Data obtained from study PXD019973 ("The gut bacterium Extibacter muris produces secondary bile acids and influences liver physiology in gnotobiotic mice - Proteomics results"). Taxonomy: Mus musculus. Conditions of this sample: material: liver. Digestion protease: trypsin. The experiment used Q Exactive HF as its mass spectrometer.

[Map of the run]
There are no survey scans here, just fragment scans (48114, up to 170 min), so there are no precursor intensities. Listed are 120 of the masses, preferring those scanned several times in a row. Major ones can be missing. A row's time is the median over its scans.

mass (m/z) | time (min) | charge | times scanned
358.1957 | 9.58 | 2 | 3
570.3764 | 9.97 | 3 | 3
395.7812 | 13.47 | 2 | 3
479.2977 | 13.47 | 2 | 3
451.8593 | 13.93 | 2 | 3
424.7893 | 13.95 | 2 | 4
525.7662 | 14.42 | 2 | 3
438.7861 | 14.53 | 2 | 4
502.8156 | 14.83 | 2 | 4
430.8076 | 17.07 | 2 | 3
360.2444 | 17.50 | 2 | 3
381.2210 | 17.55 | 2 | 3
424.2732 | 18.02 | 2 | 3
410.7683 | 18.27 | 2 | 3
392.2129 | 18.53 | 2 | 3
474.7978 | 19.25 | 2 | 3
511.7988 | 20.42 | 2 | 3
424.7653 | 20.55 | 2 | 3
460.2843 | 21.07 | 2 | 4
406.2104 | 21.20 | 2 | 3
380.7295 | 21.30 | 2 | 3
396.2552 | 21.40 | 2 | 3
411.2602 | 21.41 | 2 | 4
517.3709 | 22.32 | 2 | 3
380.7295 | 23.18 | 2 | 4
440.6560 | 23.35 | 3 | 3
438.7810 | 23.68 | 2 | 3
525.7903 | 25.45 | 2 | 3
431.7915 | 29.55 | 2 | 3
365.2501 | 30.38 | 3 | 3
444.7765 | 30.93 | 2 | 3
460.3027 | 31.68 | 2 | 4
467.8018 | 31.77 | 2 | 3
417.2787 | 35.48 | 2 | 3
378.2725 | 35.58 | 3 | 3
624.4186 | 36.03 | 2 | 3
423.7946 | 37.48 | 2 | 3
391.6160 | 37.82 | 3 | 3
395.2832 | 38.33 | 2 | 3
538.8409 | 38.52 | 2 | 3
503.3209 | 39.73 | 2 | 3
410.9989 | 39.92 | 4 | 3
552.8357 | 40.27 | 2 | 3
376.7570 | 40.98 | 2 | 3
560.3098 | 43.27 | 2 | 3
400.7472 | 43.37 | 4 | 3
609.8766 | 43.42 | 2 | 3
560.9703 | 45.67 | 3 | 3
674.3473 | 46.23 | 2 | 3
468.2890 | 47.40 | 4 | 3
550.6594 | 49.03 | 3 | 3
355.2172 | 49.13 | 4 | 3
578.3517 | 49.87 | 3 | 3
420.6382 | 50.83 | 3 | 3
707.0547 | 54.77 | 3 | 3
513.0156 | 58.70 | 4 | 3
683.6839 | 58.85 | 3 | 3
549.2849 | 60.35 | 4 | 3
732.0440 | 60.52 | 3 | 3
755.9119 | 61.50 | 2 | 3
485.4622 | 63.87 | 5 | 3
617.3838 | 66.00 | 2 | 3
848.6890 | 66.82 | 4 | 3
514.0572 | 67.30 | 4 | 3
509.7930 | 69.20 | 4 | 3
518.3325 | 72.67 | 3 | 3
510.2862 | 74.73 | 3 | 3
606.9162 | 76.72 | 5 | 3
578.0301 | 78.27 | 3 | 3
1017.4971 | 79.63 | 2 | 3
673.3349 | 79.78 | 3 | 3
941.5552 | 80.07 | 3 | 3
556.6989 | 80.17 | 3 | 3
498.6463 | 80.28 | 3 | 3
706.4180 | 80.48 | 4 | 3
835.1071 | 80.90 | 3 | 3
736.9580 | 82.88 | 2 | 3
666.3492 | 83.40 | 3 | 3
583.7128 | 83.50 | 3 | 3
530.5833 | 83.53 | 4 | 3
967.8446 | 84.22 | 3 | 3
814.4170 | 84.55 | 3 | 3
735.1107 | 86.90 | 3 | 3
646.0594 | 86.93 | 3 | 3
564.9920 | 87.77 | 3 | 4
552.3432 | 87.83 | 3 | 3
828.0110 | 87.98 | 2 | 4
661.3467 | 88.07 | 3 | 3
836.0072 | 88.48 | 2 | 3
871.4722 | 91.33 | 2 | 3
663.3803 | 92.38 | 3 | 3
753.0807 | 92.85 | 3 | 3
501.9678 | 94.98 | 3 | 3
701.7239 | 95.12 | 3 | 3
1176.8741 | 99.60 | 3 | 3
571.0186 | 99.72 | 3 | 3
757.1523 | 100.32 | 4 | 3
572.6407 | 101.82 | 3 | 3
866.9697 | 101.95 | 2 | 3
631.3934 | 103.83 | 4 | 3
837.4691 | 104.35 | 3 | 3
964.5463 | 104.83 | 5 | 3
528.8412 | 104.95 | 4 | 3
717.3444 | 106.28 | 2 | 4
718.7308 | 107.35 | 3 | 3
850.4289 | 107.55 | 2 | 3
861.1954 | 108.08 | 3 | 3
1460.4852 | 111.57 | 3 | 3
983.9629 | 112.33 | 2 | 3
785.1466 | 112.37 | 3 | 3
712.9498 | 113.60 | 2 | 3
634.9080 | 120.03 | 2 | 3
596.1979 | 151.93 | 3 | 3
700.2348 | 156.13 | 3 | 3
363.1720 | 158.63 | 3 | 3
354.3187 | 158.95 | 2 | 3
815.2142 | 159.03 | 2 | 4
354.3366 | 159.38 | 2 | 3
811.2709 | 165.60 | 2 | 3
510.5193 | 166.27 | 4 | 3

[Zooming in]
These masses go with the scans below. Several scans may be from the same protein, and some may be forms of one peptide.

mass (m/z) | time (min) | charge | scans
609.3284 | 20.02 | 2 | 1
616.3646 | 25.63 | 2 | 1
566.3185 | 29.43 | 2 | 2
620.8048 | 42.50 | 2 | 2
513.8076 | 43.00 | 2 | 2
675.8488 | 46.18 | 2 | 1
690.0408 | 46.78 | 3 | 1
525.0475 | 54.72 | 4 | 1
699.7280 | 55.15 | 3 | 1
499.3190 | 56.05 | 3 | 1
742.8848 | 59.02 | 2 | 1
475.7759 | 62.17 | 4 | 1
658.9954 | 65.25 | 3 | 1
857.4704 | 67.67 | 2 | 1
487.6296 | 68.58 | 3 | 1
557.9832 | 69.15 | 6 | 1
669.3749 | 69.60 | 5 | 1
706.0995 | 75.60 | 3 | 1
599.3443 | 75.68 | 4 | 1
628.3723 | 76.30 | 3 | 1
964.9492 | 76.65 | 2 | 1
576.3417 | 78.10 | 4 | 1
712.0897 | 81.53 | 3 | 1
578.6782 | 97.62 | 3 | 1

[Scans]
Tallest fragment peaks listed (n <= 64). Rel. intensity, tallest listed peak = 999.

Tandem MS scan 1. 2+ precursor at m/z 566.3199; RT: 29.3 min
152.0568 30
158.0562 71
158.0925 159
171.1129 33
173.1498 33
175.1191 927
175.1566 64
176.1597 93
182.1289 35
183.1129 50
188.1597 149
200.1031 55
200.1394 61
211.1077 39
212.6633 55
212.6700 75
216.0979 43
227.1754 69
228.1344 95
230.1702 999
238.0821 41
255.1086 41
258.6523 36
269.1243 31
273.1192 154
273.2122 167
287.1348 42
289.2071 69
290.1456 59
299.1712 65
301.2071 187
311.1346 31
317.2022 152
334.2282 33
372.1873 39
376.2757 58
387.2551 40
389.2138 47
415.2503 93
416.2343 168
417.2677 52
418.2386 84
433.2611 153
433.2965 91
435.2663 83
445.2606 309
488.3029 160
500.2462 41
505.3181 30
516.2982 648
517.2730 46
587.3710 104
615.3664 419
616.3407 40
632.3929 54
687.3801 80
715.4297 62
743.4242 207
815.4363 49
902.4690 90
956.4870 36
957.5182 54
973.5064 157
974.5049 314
Likeliest peptide: [TMT6plex]-SQLEVNGR
Probability correct: 0.50
Other contenders: something unlisted (prob. 0.50)
Source protein: Muscleblind-like protein 3 (Mbnl3, Q8R003), if the peptide is right
Fragment assignments:
  175.1191 y1
  815.4363 y7
  317.2022 b1
  445.2606 b2
  687.3801 b4
  957.5182 b7
  158.0925 y1-NH3
  289.2071 a1
  417.2677 a2
  230.1702 cleaved tag

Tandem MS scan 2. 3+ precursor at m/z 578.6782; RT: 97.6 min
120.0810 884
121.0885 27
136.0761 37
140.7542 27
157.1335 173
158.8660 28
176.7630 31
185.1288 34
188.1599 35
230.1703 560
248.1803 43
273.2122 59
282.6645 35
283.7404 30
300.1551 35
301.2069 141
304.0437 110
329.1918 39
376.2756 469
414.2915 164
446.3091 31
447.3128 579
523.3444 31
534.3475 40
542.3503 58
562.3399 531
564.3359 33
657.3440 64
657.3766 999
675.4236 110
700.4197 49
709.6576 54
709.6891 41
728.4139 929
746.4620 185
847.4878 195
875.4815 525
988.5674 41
Likeliest peptide: [TMT6plex]-ALQDAFLAIDAK[TMT6plex]
Probability correct: 0.99
Other contenders: none close
Source protein: Protein phosphatase 1G (Ppm1g, Q61074)
Fragment assignments:
  376.2756 y1
  447.3128 y2
  562.3399 y3
  675.4236 y4
  746.4620 y5
  301.2069 b1
  414.2915 b2
  542.3503 b3
  657.3766 b4
  728.4139 b5
  875.4815 b6
  988.5674 b7
  273.2122 a1
  700.4197 a5
  847.4878 a6
  157.1335 LA-CO internal
  185.1288 LA internal
  300.1551 AID internal
  120.0810 immonium F
  230.1703 cleaved tag

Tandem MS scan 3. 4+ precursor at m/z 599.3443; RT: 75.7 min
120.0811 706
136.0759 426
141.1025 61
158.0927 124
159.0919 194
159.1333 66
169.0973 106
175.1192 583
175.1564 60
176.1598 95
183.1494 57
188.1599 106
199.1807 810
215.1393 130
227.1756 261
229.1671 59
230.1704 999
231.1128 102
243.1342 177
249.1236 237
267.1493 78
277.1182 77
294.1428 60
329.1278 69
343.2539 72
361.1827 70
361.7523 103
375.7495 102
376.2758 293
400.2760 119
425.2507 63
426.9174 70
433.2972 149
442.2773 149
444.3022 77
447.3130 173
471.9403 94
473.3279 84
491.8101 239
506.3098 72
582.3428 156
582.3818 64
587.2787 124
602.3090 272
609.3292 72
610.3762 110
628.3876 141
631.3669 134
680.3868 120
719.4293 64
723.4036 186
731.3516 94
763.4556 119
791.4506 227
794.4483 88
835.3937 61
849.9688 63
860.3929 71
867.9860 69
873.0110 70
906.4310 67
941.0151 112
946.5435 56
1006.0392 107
Likeliest peptide: ILEFFGLK[TMT6plex]K[TMT6plex]EEC[Carbamidomethyl]PAVR
Probability correct: 0.99
Other contenders: none close
Source protein: Protein disulfide-isomerase (P4hb, P09103)
Fragment assignments:
  175.1192 y1
  442.2773 y4
  602.3090 y5
  731.3516 y6
  860.3929 y7
  609.3292 y8++
  873.0110 y11++
  582.3428 y11+++
  946.5435 y12++
  631.3669 y12+++
  680.3868 y13+++
  723.4036 y14+++
  227.1756 b2
  158.0927 y1-NH3
  425.2507 y4-NH3
  199.1807 a2
  329.1278 C[Carbamidomethyl]PA internal
  120.0811 immonium F
  230.1704 cleaved tag

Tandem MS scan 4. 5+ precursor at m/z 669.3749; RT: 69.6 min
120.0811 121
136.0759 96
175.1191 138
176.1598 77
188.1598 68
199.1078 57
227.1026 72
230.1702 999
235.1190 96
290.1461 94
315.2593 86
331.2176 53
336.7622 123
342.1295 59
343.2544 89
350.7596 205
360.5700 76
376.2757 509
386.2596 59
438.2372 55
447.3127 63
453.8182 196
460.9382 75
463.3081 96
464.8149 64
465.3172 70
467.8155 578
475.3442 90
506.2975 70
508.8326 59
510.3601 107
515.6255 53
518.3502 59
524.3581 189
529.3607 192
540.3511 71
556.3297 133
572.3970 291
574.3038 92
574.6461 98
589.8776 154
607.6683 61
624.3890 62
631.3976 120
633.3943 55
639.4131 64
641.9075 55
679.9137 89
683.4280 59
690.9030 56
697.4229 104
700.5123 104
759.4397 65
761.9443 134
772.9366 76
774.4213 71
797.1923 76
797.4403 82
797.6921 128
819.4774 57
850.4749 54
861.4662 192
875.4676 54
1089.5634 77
Likeliest peptide: no confident match

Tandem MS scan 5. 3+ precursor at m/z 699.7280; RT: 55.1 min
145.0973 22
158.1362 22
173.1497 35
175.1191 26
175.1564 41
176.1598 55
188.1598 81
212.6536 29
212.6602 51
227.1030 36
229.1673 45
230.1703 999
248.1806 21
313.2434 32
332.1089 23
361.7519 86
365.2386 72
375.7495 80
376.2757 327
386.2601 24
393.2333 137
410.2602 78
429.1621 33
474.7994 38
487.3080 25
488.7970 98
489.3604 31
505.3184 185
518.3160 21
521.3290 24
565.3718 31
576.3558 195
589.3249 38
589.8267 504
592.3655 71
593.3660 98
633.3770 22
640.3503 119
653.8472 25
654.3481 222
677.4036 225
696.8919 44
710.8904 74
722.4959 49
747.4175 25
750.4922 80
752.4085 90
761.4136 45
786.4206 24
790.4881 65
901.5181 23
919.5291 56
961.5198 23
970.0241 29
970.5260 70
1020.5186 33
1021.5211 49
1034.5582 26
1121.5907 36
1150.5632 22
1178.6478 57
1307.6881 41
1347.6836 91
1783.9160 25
Likeliest peptide: [TMT6plex]-YK[TMT6plex]PESDELTAEK[TMT6plex]
Probability correct: 0.99
Other contenders: none close
Source protein: Protein disulfide-isomerase (P4hb, P09103)
Fragment assignments:
  376.2757 y1
  505.3184 y2
  576.3558 y3
  677.4036 y4
  790.4881 y5
  919.5291 y6
  1034.5582 y7
  1121.5907 y8
  1347.6836 y10
  393.2333 b1
  750.4922 b2
  375.7495 b2++
  488.7970 b4++
  1178.6478 b6
  589.8267 b6++
  1307.6881 b7
  654.3481 b7++
  710.8904 b8++
  761.4136 b9++
  487.3080 y2-H2O
  901.5181 y6-H2O
  752.4085 b9-H2O++
  365.2386 a1
  722.4959 a2
  227.1030 PE internal
  332.1089 ESD internal
  429.1621 PESD internal
  230.1703 cleaved tag

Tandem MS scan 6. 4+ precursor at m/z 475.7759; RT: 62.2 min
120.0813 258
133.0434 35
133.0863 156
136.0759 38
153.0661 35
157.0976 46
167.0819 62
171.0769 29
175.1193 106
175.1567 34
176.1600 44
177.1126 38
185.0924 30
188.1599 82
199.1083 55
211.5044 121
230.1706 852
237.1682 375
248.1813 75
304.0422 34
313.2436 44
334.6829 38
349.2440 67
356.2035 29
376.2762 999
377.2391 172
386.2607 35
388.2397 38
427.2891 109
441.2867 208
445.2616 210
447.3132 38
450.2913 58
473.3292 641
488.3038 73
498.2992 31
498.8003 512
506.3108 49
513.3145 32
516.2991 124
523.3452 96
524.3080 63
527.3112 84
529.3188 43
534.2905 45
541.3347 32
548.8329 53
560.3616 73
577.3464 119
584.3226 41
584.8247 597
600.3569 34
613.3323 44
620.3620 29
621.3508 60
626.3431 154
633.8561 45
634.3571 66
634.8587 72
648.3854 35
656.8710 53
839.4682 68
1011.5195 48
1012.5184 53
Likeliest peptide: [TMT6plex]-FFK[TMT6plex]N[Deamidated]GDTASPK[TMT6plex]
Probability correct: 0.99
Other contenders: none close
Source protein: Protein disulfide-isomerase (P4hb, P09103)
Fragment assignments:
  376.2762 y1
  473.3292 y2
  237.1682 y2++
  560.3616 y3
  377.2391 b1
  524.3080 b2
  441.2867 b3++
  498.8003 b4++
  527.3112 b5++
  584.8247 b6++
  626.3431 b7-H2O++
  349.2440 a1
  157.0976 SP-CO internal
  167.0819 SP-H2O internal
  185.0924 SP internal
  620.3620 FK[TMT6plex]N[Deamidated] internal
  120.0813 immonium F
  230.1706 cleaved tag

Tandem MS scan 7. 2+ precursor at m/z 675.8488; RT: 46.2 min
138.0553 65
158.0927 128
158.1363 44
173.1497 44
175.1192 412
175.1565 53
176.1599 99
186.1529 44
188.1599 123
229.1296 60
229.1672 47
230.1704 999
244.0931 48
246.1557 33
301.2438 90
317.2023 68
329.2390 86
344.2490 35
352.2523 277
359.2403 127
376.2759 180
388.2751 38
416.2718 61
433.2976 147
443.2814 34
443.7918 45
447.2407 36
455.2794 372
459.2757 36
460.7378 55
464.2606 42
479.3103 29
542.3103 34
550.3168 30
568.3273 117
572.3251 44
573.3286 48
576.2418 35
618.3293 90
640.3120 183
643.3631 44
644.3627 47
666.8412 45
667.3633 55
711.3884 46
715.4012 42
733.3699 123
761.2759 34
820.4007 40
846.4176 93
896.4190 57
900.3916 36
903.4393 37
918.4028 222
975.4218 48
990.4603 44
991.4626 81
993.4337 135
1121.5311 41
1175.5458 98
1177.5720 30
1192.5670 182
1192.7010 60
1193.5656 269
Likeliest peptide: [TMT6plex]-SVSDYDGK[TMT6plex] and a sodium ion in place of a proton (+21.982 Da), position not fixed by the fragments
Probability correct: 0.90
Other contenders: none close
Source protein: Protein disulfide-isomerase (P4hb, P09103)
Fragment assignments:
  376.2759 y1
  433.2976 y2
  711.3884 y4
  317.2023 b1
  416.2718 b2
  640.3120 b4
  918.4028 b6
  975.4218 b7
  900.3916 b6-H2O
  388.2751 a2
  666.8412 parent-H2O++
  230.1704 cleaved tag

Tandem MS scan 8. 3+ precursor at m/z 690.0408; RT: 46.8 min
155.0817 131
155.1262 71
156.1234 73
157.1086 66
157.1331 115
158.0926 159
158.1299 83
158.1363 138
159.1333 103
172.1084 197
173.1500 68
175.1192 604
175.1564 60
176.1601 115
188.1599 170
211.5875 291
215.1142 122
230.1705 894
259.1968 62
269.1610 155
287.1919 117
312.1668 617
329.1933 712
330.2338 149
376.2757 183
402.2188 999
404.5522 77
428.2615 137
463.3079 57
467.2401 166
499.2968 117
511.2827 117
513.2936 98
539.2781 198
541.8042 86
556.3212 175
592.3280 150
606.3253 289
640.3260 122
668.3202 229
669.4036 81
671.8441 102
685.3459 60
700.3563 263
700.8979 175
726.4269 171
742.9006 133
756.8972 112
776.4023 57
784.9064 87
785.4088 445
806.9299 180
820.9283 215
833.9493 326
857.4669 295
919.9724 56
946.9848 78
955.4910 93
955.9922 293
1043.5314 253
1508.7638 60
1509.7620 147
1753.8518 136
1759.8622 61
Likeliest peptide: [TMT6plex]-GDHEK[TMT6plex]GEMGLGAVPGR
Probability correct: 0.99
Other contenders: none close
Source protein: Putative hydroxypyruvate isomerase (Hyi, Q8R1F5)
Fragment assignments:
  175.1192 y1
  329.1933 y3
  428.2615 y4
  499.2968 y5
  556.3212 y6
  669.4036 y7
  726.4269 y8
  857.4669 y9
  1043.5314 y11
  700.8979 y12++
  833.9493 y14++
  287.1919 b1
  402.2188 b2
  539.2781 b3
  668.3202 b4
  513.2936 b5++
  541.8042 b6++
  606.3253 b7++
  671.8441 b8++
  700.3563 b9++
  756.8972 b10++
  785.4088 b11++
  820.9283 b12++
  157.1086 y1-H2O
  158.0926 y1-NH3
  215.1142 y2-NH3
  312.1668 y3-NH3
  776.4023 b11-H2O++
  259.1968 a1
  511.2827 a3
  640.3260 a4
  155.0817 PG internal
  230.1705 cleaved tag

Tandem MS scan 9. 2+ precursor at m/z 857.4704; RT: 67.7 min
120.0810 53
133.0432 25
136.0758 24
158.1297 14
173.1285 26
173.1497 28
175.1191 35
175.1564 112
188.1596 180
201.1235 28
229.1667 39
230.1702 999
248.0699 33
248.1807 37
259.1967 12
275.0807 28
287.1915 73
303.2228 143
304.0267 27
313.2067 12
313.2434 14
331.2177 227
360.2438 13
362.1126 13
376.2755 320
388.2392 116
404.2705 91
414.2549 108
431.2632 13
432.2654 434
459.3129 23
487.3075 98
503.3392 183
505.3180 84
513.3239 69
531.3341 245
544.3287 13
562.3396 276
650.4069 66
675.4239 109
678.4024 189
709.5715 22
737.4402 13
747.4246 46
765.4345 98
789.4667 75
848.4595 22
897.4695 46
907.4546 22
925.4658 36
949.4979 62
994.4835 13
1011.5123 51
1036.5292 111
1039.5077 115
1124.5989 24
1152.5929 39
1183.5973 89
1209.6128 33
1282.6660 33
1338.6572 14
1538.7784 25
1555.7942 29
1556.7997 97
Likeliest peptide: [TMT6plex]-TTVFSC[Carbamidomethyl]NLGEK[TMT6plex]
Probability correct: 0.99
Other contenders: none close
Source protein: Fatty acid-binding protein 5 (Fabp5, Q05816)
Fragment assignments:
  376.2755 y1
  505.3180 y2
  562.3396 y3
  675.4239 y4
  789.4667 y5
  949.4979 y6
  1036.5292 y7
  1183.5973 y8
  1282.6660 y9
  331.2177 b1
  432.2654 b2
  531.3341 b3
  678.4024 b4
  765.4345 b5
  925.4658 b6
  1039.5077 b7
  1152.5929 b8
  1209.6128 b9
  1338.6572 b10
  487.3075 y2-H2O
  544.3287 y3-H2O
  414.2549 b2-H2O
  513.3239 b3-H2O
  747.4246 b5-H2O
  907.4546 b6-H2O
  303.2228 a1
  404.2705 a2
  503.3392 a3
  650.4069 a4
  737.4402 a5
  897.4695 a6
  1011.5123 a7
  1124.5989 a8
  848.4595 parent-H2O++
  173.1285 TV-CO internal
  201.1235 TV internal
  248.0699 SC[Carbamidomethyl] internal
  275.0807 C[Carbamidomethyl]N internal
  362.1126 SC[Carbamidomethyl]N internal
  120.0810 immonium F
  133.0432 immonium C(cam)
  230.1702 cleaved tag

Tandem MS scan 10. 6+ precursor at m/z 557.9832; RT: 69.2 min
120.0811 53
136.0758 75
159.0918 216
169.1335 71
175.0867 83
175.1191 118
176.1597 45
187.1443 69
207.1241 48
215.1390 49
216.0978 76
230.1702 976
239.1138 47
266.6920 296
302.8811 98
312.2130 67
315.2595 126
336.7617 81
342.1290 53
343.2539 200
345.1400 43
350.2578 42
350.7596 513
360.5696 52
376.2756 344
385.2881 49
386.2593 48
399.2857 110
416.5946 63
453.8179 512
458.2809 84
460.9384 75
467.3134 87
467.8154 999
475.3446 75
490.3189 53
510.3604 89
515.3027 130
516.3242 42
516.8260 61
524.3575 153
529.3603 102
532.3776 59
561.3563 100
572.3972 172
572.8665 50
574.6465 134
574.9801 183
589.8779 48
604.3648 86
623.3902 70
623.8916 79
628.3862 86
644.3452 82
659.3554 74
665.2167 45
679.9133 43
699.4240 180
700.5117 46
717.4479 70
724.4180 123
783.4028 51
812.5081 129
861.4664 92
Likeliest peptide: [TMT6plex]-IK[TMT6plex]PHLMSQEVPEDWDK[TMT6plex]QPVK[TMT6plex] with a sodium ion in place of a proton (+21.982 Da); the site is not settled
Probability correct: 0.90
Other contenders: none close
Source protein: Protein disulfide-isomerase (P4hb, P09103)
Fragment assignments:
  376.2756 y1
  475.3446 y2
  572.3972 y3
  529.3603 y5++
  679.9133 y7++
  861.4664 y10++
  574.6465 y10+++
  343.2539 b1
  700.5117 b2
  350.7596 b2++
  399.2857 b3++
  467.8154 b4++
  312.2130 b4+++
  524.3575 b5++
  589.8779 b6++
  315.2595 a1
  216.0978 SQ internal
  345.1400 SQE internal
  665.2167 PE[Cation:Na]DWD internal
  159.0918 immonium W
  230.1702 cleaved tag
  574.9801 y10+++ iso1

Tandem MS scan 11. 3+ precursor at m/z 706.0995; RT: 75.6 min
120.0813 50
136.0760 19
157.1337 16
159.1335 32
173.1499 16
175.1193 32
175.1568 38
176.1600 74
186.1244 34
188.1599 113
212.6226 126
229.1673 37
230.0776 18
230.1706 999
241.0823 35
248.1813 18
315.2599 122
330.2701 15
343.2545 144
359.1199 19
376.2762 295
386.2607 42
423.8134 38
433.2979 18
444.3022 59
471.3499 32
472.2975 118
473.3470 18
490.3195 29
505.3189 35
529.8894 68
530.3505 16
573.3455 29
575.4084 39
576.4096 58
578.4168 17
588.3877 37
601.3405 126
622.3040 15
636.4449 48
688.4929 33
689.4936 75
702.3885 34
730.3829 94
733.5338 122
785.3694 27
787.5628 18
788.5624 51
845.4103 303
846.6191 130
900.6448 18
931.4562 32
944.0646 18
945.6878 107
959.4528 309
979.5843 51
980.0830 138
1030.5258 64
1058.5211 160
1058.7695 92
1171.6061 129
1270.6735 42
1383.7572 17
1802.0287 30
Likeliest peptide: [TMT6plex]-LEEEDNVLVLK[TMT6plex]K[TMT6plex]
Probability correct: 0.99
Other contenders: none close
Source protein: Protein disulfide-isomerase (P4hb, P09103)
Fragment assignments:
  376.2762 y1
  733.5338 y2
  846.6191 y3
  423.8134 y3++
  945.6878 y4
  473.3470 y4++
  1058.7695 y5
  529.8894 y5++
  636.4449 y7++
  343.2545 b1
  472.2975 b2
  601.3405 b3
  730.3829 b4
  845.4103 b5
  959.4528 b6
  1058.5211 b7
  1171.6061 b8
  1270.6735 b9
  1383.7572 b10
  315.2599 a1
  444.3022 a2
  573.3455 a3
  702.3885 a4
  931.4562 a6
  1030.5258 a7
  230.0776 DN internal
  359.1199 EDN internal
  471.3499 LK[TMT6plex] internal
  230.1706 cleaved tag

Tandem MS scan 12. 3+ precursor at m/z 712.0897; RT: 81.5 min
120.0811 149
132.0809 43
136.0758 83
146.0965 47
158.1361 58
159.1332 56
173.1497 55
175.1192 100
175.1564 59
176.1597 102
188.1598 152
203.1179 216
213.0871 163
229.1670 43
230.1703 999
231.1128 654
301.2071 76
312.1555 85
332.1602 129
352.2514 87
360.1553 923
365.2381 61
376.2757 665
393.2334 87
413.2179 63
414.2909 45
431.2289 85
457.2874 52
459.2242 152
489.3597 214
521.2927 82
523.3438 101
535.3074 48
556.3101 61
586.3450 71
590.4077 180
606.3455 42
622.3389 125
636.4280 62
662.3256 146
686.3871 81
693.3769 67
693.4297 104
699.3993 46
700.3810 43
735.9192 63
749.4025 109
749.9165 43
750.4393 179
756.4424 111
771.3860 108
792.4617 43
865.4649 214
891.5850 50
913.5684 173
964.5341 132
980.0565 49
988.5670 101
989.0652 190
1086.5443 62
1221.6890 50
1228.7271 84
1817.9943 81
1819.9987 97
Likeliest peptide: unknown

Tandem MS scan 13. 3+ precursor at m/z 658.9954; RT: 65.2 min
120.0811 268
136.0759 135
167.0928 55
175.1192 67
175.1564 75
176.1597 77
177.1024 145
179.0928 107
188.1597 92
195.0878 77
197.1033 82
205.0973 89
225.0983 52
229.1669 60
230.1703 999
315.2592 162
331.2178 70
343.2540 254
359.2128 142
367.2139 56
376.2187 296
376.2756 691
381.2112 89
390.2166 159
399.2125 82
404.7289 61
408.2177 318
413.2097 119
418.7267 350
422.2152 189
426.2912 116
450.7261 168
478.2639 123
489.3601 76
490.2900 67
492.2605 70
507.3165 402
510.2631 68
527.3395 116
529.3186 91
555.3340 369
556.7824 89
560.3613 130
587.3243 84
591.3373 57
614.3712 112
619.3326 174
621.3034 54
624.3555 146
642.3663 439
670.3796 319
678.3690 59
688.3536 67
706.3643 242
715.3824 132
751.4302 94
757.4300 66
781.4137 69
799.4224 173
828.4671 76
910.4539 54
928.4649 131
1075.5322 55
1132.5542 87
Likeliest peptide: [TMT6plex]-LM[Oxidation]ESHGFEEYMK[TMT6plex]
Probability correct: 0.99
Other contenders: none close
Source protein: Fatty acid-binding protein 5 (Fabp5, Q05816)
Fragment assignments:
  376.2756 y1
  507.3165 y2
  670.3796 y3
  799.4224 y4
  928.4649 y5
  1075.5322 y6
  1132.5542 y7
  343.2540 b1
  490.2900 b2
  619.3326 b3
  706.3643 b4
  422.2152 b5++
  450.7261 b6++
  781.4137 y4-H2O
  910.4539 y5-H2O
  426.2912 b2-CH4SO
  555.3340 b3-CH4SO
  642.3663 b4-CH4SO
  688.3536 b4-H2O
  413.2097 b5-H2O++
  315.2592 a1
  591.3373 a3
  678.3690 a4
  120.0811 immonium F
  136.0759 immonium Y
  230.1703 cleaved tag

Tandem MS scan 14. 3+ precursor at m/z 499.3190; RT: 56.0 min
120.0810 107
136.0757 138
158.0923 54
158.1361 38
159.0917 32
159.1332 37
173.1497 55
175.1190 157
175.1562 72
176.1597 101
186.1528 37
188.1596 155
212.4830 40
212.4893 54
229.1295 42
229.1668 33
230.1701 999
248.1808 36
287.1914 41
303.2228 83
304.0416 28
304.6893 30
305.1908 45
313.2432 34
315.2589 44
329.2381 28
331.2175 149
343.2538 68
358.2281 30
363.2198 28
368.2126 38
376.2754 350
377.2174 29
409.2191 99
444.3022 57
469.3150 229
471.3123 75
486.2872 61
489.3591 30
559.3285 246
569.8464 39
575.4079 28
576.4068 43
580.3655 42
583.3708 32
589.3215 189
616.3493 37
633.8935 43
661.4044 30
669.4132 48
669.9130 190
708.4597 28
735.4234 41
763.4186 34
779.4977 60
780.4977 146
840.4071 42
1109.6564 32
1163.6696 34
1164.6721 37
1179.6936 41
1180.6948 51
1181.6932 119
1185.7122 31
Likeliest peptide: [TMT6plex]-TLDGFK[TMT6plex]K[TMT6plex]
Probability correct: 0.99
Other contenders: none close
Source protein: Protein disulfide-isomerase (P4hb, P09103)
Fragment assignments:
  376.2754 y1
  469.3150 y4++
  583.3708 y6++
  331.2175 b1
  444.3022 b2
  559.3285 b3
  616.3493 b4
  763.4186 b5
  303.2228 a1
  735.4234 a5
  120.0810 immonium F
  230.1701 cleaved tag

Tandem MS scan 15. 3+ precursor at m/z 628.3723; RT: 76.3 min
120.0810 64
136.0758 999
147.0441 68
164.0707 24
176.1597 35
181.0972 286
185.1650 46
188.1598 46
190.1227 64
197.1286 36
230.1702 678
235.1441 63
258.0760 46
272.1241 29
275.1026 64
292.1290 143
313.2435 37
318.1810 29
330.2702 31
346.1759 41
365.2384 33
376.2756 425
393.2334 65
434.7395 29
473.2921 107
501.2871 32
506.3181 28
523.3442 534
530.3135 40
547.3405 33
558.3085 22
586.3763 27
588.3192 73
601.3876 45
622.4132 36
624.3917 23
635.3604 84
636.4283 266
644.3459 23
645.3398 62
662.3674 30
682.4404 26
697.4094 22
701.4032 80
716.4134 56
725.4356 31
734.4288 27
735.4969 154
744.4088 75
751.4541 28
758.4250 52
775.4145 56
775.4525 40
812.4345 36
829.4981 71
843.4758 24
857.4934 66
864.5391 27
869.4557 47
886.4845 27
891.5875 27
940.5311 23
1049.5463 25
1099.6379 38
Likeliest peptide: YQLDK[TMT6plex]DGVVLFK[TMT6plex]
Probability correct: 0.99
Other contenders: none close
Source protein: Protein disulfide-isomerase (P4hb, P09103)
Fragment assignments:
  376.2756 y1
  523.3442 y2
  636.4283 y3
  735.4969 y4
  891.5875 y6
  682.4404 y8++
  292.1290 b2
  1049.5463 b7
  506.3181 y2-NH3
  275.1026 b2-NH3
  272.1241 DGV internal
  473.2921 DK[TMT6plex] internal
  530.3135 K[TMT6plex]DG internal
  586.3763 LDK[TMT6plex] internal
  588.3192 DK[TMT6plex]D internal
  645.3398 DK[TMT6plex]DG internal
  701.4032 LDK[TMT6plex]D internal
  120.0810 immonium F
  136.0758 immonium Y
  230.1702 cleaved tag

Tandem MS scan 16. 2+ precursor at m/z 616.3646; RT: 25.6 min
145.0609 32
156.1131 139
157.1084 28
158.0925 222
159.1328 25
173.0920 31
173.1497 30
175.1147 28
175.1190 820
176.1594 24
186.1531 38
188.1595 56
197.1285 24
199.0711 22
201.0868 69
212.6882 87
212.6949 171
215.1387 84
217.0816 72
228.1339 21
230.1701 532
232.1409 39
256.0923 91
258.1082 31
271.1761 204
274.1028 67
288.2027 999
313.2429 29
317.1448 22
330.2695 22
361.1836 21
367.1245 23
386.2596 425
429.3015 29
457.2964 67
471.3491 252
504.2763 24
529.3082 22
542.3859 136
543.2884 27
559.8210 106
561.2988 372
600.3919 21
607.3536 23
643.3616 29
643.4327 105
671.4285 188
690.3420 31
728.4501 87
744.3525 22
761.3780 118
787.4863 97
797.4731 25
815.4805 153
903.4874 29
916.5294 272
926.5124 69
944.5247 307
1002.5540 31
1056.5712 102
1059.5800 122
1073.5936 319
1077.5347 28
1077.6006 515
Likeliest peptide: LK[TMT6plex]AEGSEIR
Probability correct: 0.99
Other contenders: none close
Source protein: Protein disulfide-isomerase (P4hb, P09103)
Fragment assignments:
  175.1190 y1
  288.2027 y2
  504.2763 y4
  561.2988 y5
  690.3420 y6
  761.3780 y7
  559.8210 y8++
  471.3491 b2
  542.3859 b3
  671.4285 b4
  728.4501 b5
  815.4805 b6
  944.5247 b7
  529.3082 b8++
  157.1084 y1-H2O
  158.0925 y1-NH3
  271.1761 y2-NH3
  543.2884 y5-H2O
  744.3525 y7-NH3
  797.4731 b6-H2O
  926.5124 b7-H2O
  643.4327 a4
  787.4863 a6
  916.5294 a7
  607.3536 parent-H2O++
  145.0609 GS internal
  173.0920 AE-CO internal
  199.0711 SE-H2O internal
  201.0868 AE internal
  217.0816 SE internal
  256.0923 EGS-H2O internal
  258.1082 AEG internal
  274.1028 EGS internal
  429.3015 K[TMT6plex]A internal
  230.1701 cleaved tag

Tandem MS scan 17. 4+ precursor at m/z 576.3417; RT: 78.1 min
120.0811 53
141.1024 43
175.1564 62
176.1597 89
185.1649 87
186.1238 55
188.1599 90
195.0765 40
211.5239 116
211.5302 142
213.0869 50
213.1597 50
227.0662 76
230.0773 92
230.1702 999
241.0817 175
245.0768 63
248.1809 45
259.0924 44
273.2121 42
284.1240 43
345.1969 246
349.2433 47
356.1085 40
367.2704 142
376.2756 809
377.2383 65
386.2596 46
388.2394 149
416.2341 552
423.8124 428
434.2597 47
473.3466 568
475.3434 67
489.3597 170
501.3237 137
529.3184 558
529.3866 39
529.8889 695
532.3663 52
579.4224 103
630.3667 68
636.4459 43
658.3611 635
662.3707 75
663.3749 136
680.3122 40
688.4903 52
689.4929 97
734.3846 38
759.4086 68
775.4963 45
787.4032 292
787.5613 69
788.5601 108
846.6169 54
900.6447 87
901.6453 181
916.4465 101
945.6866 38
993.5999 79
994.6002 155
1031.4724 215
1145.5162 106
Relative to scan 11, the neutral mass is about 186.06 Da heavier. Shared peaks include scan 11's y1, y3, y3++, y4, y4++, y5++ and y7++. Moved by the same mass: scan 11's b1 to 529.3184 (b3 here), b2 to 658.3611 (b4 here), b3 to 787.4032 (b5 here), b4 to 916.4465 (b6 here), b5 to 1031.4724 (b7 here).
Likeliest peptide: [TMT6plex]-DALEEEDNVLVLK[TMT6plex]K[TMT6plex]
Probability correct: 0.99
Other contenders: none close
Source protein: Protein disulfide-isomerase (P4hb, P09103)
Fragment assignments:
  376.2756 y1
  367.2704 y2++
  846.6169 y3
  423.8124 y3++
  945.6866 y4
  473.3466 y4++
  529.8889 y5++
  579.4224 y6++
  636.4459 y7++
  345.1969 b1
  416.2341 b2
  529.3184 b3
  658.3611 b4
  787.4032 b5
  916.4465 b6
  1031.4724 b7
  1145.5162 b8
  388.2394 a2
  501.3237 a3
  630.3667 a4
  759.4086 a5
  185.1649 VL-CO internal
  213.1597 VL internal
  227.0662 ED-H2O internal
  230.0773 DN internal
  241.0817 EE-H2O internal
  245.0768 ED internal
  259.0924 EE internal
  230.1702 cleaved tag

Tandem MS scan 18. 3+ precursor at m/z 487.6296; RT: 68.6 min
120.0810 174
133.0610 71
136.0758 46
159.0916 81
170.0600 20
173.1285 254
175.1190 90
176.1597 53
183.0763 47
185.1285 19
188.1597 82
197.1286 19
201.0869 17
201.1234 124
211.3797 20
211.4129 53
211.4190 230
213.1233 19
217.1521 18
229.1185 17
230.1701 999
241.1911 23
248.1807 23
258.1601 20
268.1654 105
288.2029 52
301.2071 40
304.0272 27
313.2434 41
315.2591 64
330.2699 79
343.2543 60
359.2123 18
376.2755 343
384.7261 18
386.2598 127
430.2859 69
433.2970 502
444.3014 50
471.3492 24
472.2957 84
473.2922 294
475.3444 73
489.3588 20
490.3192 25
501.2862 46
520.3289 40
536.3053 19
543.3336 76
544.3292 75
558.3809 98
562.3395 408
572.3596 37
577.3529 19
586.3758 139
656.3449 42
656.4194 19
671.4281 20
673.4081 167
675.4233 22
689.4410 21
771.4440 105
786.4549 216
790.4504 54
Likeliest peptide: [Acetyl]-ASLK[TMT6plex]DLEGK[TMT6plex]
Probability correct: 0.99
Other contenders: none close
Source protein: Fatty acid-binding protein 5 (Fabp5, Q05816)
Fragment assignments:
  376.2755 y1
  433.2970 y2
  217.1521 y2++
  562.3395 y3
  675.4233 y4
  790.4504 y5
  201.0869 b2
  671.4281 b4
  786.4549 b5
  544.3292 y3-H2O
  183.0763 b2-H2O
  384.7261 b5-H2O++
  558.3809 SLK[TMT6plex] internal
  586.3758 LK[TMT6plex]D internal
  673.4081 SLK[TMT6plex]D internal
  230.1701 cleaved tag

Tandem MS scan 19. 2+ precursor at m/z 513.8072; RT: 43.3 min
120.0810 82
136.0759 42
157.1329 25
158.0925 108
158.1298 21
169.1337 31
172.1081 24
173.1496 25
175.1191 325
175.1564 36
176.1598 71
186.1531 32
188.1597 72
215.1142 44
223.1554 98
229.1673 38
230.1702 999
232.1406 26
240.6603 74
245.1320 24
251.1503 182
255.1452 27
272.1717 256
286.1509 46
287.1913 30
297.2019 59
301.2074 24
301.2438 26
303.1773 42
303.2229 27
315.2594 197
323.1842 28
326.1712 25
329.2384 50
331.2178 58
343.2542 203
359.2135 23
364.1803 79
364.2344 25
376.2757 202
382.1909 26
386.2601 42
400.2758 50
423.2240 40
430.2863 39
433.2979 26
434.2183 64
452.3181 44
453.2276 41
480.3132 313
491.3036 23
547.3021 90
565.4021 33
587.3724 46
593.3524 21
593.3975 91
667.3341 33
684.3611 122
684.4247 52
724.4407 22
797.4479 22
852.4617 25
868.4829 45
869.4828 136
Likeliest peptide: [TMT6plex]-IHLMAGR
Probability correct: 0.99
Other contenders: none close
Source protein: Putative hydroxypyruvate isomerase (Hyi, Q8R1F5)
Fragment assignments:
  175.1191 y1
  232.1406 y2
  303.1773 y3
  434.2183 y4
  547.3021 y5
  684.3611 y6
  343.2542 b1
  480.3132 b2
  593.3975 b3
  724.4407 b4
  158.0925 y1-NH3
  215.1142 y2-NH3
  286.1509 y3-NH3
  667.3341 y6-NH3
  315.2594 a1
  452.3181 a2
  565.4021 a3
  382.1909 HLM internal
  453.2276 HLMA internal
  230.1702 cleaved tag

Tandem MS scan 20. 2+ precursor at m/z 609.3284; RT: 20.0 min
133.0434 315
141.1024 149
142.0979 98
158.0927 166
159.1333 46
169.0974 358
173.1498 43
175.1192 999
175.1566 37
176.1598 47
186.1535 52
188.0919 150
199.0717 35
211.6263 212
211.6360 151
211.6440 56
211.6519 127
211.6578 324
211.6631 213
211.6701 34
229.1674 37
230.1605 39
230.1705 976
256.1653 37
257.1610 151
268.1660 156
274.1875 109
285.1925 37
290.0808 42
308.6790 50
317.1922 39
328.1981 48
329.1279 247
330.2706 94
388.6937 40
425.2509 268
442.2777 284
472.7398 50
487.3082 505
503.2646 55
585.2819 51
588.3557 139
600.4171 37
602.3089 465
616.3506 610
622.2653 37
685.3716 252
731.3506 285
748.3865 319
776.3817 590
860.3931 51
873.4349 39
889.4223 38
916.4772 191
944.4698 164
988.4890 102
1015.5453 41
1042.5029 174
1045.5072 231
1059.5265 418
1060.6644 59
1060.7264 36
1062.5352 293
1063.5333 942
Against scan 3, the neutral mass is about 1176.71 Da lighter. The peaks in common include that scan's y1, y4, y5, y6 and y7.
Likeliest peptide: K[TMT6plex]EEC[Carbamidomethyl]PAVR
Probability correct: 0.70
Other contenders: [TMT6plex]-KEEC[Carbamidomethyl]PAVR (prob. 0.25)
Source protein: Protein disulfide-isomerase (P4hb, P09103)
Fragment assignments under the best match:
  175.1192 y1
  274.1875 y2
  442.2777 y4
  602.3089 y5
  731.3506 y6
  860.3931 y7
  487.3082 b2
  616.3506 b3
  776.3817 b4
  388.6937 b4++
  873.4349 b5
  944.4698 b6
  472.7398 b6++
  158.0927 y1-NH3
  257.1610 y2-NH3
  328.1981 y3-NH3
  425.2509 y4-NH3
  585.2819 y5-NH3
  330.2706 a1
  588.3557 a3
  748.3865 a4
  916.4772 a6
  141.1024 PA-CO internal
  169.0974 PA internal
  268.1660 PAV internal
  290.0808 EC[Carbamidomethyl] internal
  329.1279 C[Carbamidomethyl]PA internal
  133.0434 immonium C(cam)
  230.1705 cleaved tag

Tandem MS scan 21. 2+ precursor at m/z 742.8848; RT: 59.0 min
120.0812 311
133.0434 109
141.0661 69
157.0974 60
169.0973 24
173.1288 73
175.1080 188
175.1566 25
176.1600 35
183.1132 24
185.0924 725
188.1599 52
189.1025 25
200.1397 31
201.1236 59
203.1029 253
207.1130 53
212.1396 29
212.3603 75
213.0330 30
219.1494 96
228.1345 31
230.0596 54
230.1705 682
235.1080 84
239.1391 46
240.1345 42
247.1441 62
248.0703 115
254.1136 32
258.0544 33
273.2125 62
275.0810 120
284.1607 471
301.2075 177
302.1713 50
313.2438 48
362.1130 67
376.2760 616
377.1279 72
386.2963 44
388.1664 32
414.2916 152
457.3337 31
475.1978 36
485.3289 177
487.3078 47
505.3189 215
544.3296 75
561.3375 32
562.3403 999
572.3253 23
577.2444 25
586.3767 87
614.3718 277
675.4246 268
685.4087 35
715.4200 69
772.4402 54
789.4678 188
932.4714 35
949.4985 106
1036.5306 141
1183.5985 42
Relative to scan 9, this peptide measures about 229.17 Da lighter. Recurring here: scan 9's y1, y2, y3, y4, y5, y6, y7 and y8. Moved by the same mass: scan 9's b3 to 302.1713.
Likeliest peptide: TTVFSC[Carbamidomethyl]NLGEK[TMT6plex]
Probability correct: 0.99
Other contenders: none close
Source protein: Fatty acid-binding protein 5 (Fabp5, Q05816)
Fragment assignments:
  376.2760 y1
  505.3189 y2
  562.3403 y3
  675.4246 y4
  789.4678 y5
  949.4985 y6
  1036.5306 y7
  1183.5985 y8
  203.1029 b2
  302.1713 b3
  487.3078 y2-H2O
  544.3296 y3-H2O
  772.4402 y5-NH3
  932.4714 y6-NH3
  185.0924 b2-H2O
  284.1607 b3-H2O
  175.1080 a2
  173.1288 TV-CO internal
  183.1132 TV-H2O internal
  200.1397 NL-CO internal
  201.1236 TV internal
  207.1130 FS-CO internal
  219.1494 VF-CO internal
  228.1345 NL internal
  230.0596 SC[Carbamidomethyl]-H2O internal
  235.1080 FS internal
  247.1441 VF internal
  248.0703 SC[Carbamidomethyl] internal
  275.0810 C[Carbamidomethyl]N internal
  362.1130 SC[Carbamidomethyl]N internal
  388.1664 C[Carbamidomethyl]NL internal
  475.1978 SC[Carbamidomethyl]NL internal
  120.0812 immonium F
  133.0434 immonium C(cam)
  230.1705 cleaved tag

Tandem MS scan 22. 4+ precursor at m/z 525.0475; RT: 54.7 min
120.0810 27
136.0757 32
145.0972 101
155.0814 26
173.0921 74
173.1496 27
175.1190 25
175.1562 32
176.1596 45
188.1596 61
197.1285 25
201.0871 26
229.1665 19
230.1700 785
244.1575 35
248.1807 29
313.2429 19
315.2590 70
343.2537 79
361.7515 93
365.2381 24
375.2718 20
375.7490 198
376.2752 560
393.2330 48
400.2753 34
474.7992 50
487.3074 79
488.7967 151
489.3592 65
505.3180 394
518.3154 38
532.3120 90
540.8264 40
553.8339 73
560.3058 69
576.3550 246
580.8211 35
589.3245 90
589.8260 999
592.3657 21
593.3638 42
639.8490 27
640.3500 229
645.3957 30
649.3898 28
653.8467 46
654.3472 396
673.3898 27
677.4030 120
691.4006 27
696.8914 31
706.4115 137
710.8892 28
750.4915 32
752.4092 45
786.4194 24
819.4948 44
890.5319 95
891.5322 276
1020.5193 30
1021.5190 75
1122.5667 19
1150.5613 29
Same neutral mass as scan 5, at another charge and at about the same time. Recurring here: that scan's b4++, b6++, b7++, b8++, y1, y2, y3 and y4.
Likeliest peptide: [TMT6plex]-YK[TMT6plex]PESDELTAEK[TMT6plex]
Probability correct: 0.99
Other contenders: none close
Source protein: Protein disulfide-isomerase (P4hb, P09103)
Fragment assignments:
  376.2752 y1
  505.3180 y2
  576.3550 y3
  677.4030 y4
  393.2330 b1
  750.4915 b2
  375.7490 b2++
  488.7967 b4++
  532.3120 b5++
  589.8260 b6++
  654.3472 b7++
  710.8892 b8++
  487.3074 y2-H2O
  244.1575 y2-H2O++
  580.8211 b6-H2O++
  752.4092 b9-H2O++
  365.2381 a1
  145.0972 TA-CO internal
  155.0814 TA-H2O internal
  173.0921 TA internal
  201.0871 AE internal
  136.0757 immonium Y
  230.1700 cleaved tag

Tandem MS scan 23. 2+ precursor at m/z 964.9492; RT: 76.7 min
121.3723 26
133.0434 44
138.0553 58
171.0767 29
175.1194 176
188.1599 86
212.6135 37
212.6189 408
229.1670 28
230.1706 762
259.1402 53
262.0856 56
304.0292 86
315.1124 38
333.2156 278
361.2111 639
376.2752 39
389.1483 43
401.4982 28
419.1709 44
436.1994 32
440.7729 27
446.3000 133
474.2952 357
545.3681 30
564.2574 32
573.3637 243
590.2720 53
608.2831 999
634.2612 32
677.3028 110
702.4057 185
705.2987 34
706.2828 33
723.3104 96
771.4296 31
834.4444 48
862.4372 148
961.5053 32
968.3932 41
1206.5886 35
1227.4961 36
Likeliest peptide: [TMT6plex]-MIVEC[Carbamidomethyl]VMNN[Deamidated]ATC[Carbamidomethyl]TR
Probability correct: 0.99
Other contenders: none close
Source protein: Fatty acid-binding protein 5 (Fabp5, Q05816)
Fragment assignments:
  175.1194 y1
  436.1994 y3
  608.2831 y5
  723.3104 y6
  968.3932 y8
  1227.4961 y10
  361.2111 b1
  474.2952 b2
  573.3637 b3
  702.4057 b4
  862.4372 b5
  961.5053 b6
  1206.5886 b8
  259.1402 y2-NH3
  419.1709 y3-NH3
  590.2720 y5-H2O
  705.2987 y6-H2O
  706.2828 y6-NH3
  333.2156 a1
  446.3000 a2
  545.3681 a3
  834.4444 a5
  262.0856 TC[Carbamidomethyl] internal
  389.1483 VEC[Carbamidomethyl] internal
  133.0434 immonium C(cam)
  230.1706 cleaved tag

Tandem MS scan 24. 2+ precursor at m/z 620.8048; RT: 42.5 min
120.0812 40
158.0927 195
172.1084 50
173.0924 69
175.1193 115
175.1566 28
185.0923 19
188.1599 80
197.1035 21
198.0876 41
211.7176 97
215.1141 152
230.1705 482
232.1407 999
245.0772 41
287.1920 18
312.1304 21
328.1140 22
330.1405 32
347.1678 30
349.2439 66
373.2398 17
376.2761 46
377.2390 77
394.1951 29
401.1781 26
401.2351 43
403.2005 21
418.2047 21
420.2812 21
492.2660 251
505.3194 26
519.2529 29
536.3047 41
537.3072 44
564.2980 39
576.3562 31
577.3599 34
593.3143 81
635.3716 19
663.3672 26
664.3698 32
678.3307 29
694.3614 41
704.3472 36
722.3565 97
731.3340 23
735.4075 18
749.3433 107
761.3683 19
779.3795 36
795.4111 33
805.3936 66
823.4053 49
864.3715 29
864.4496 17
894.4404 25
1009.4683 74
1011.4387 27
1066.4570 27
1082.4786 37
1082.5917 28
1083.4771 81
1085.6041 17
Likeliest peptide: [TMT6plex]-FDETTADGR
Probability correct: 0.98
Other contenders: none close
Source protein: Fatty acid-binding protein 5 (Fabp5, Q05816)
Fragment assignments:
  175.1193 y1
  232.1407 y2
  347.1678 y3
  418.2047 y4
  519.2529 y5
  749.3433 y7
  864.3715 y8
  377.2390 b1
  492.2660 b2
  722.3565 b4
  823.4053 b5
  894.4404 b6
  1009.4683 b7
  158.0927 y1-NH3
  215.1141 y2-NH3
  330.1405 y3-NH3
  401.1781 y4-NH3
  731.3340 y7-H2O
  704.3472 b4-H2O
  805.3936 b5-H2O
  349.2439 a1
  593.3143 a3
  694.3614 a4
  795.4111 a5
  173.0924 TA internal
  245.0772 DE internal
  120.0812 immonium F
  230.1705 cleaved tag

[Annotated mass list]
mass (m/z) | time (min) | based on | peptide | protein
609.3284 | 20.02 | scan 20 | K[TMT6plex]EEC[Carbamidomethyl]PAVR (site uncertain) | P4hb
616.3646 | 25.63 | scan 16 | LK[TMT6plex]AEGSEIR | P4hb
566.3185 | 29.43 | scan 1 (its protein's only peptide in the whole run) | [TMT6plex]-SQLEVNGR (uncertain) | Mbnl3, if the peptide is right (rests on one peptide)
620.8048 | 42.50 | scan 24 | [TMT6plex]-FDETTADGR | Fabp5
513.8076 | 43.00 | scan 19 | [TMT6plex]-IHLMAGR | Hyi
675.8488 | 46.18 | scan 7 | [TMT6plex]-SVSDYDGK[TMT6plex], carrying a sodium ion in place of a proton (+21.982 Da) at an undetermined site | P4hb
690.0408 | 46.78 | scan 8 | [TMT6plex]-GDHEK[TMT6plex]GEMGLGAVPGR | Hyi
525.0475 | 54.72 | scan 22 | [TMT6plex]-YK[TMT6plex]PESDELTAEK[TMT6plex] | P4hb
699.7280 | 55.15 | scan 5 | [TMT6plex]-YK[TMT6plex]PESDELTAEK[TMT6plex] | P4hb
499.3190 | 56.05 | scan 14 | [TMT6plex]-TLDGFK[TMT6plex]K[TMT6plex] | P4hb
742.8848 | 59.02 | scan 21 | TTVFSC[Carbamidomethyl]NLGEK[TMT6plex] | Fabp5
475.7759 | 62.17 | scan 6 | [TMT6plex]-FFK[TMT6plex]N[Deamidated]GDTASPK[TMT6plex] | P4hb
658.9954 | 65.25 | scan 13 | [TMT6plex]-LM[Oxidation]ESHGFEEYMK[TMT6plex] | Fabp5
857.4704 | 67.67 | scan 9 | [TMT6plex]-TTVFSC[Carbamidomethyl]NLGEK[TMT6plex] | Fabp5
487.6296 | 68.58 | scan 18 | [Acetyl]-ASLK[TMT6plex]DLEGK[TMT6plex] | Fabp5
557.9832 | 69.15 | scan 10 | [TMT6plex]-IK[TMT6plex]PHLMSQEVPEDWDK[TMT6plex]QPVK[TMT6plex] with a sodium ion in place of a proton (+21.982 Da); the site is not settled | P4hb
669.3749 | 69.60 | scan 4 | no label | -
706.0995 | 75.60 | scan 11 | [TMT6plex]-LEEEDNVLVLK[TMT6plex]K[TMT6plex] | P4hb
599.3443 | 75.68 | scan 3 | ILEFFGLK[TMT6plex]K[TMT6plex]EEC[Carbamidomethyl]PAVR | P4hb
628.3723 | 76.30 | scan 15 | YQLDK[TMT6plex]DGVVLFK[TMT6plex] | P4hb
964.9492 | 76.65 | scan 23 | [TMT6plex]-MIVEC[Carbamidomethyl]VMNN[Deamidated]ATC[Carbamidomethyl]TR | Fabp5
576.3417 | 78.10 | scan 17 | [TMT6plex]-DALEEEDNVLVLK[TMT6plex]K[TMT6plex] | P4hb
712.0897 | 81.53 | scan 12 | no label | -
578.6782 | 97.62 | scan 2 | [TMT6plex]-ALQDAFLAIDAK[TMT6plex] | Ppm1g

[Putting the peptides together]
- Scans 3, 5, 6, 7, 10, 11, 14, 15, 16, 17, 20 and 22: 11 peptides of Protein disulfide-isomerase (P4hb, P09103). These scans cover residues 20-33, 72-80, 106-116, 198-209, 266-273, 303-318, 329-340, 353-372 and 464-470 of its 509 residues.
- Scans 8 and 19: 2 peptides of Putative hydroxypyruvate isomerase (Hyi, Q8R1F5). These scans cover residues 67-82 and 105-111 of its 277 residues.
- Scans 9, 13, 18, 21, 23 and 24: 5 peptides of Fatty acid-binding protein 5 (Fabp5, Q05816). These scans cover residues 2-10, 13-24, 62-81 and 116-129 of its 135 residues.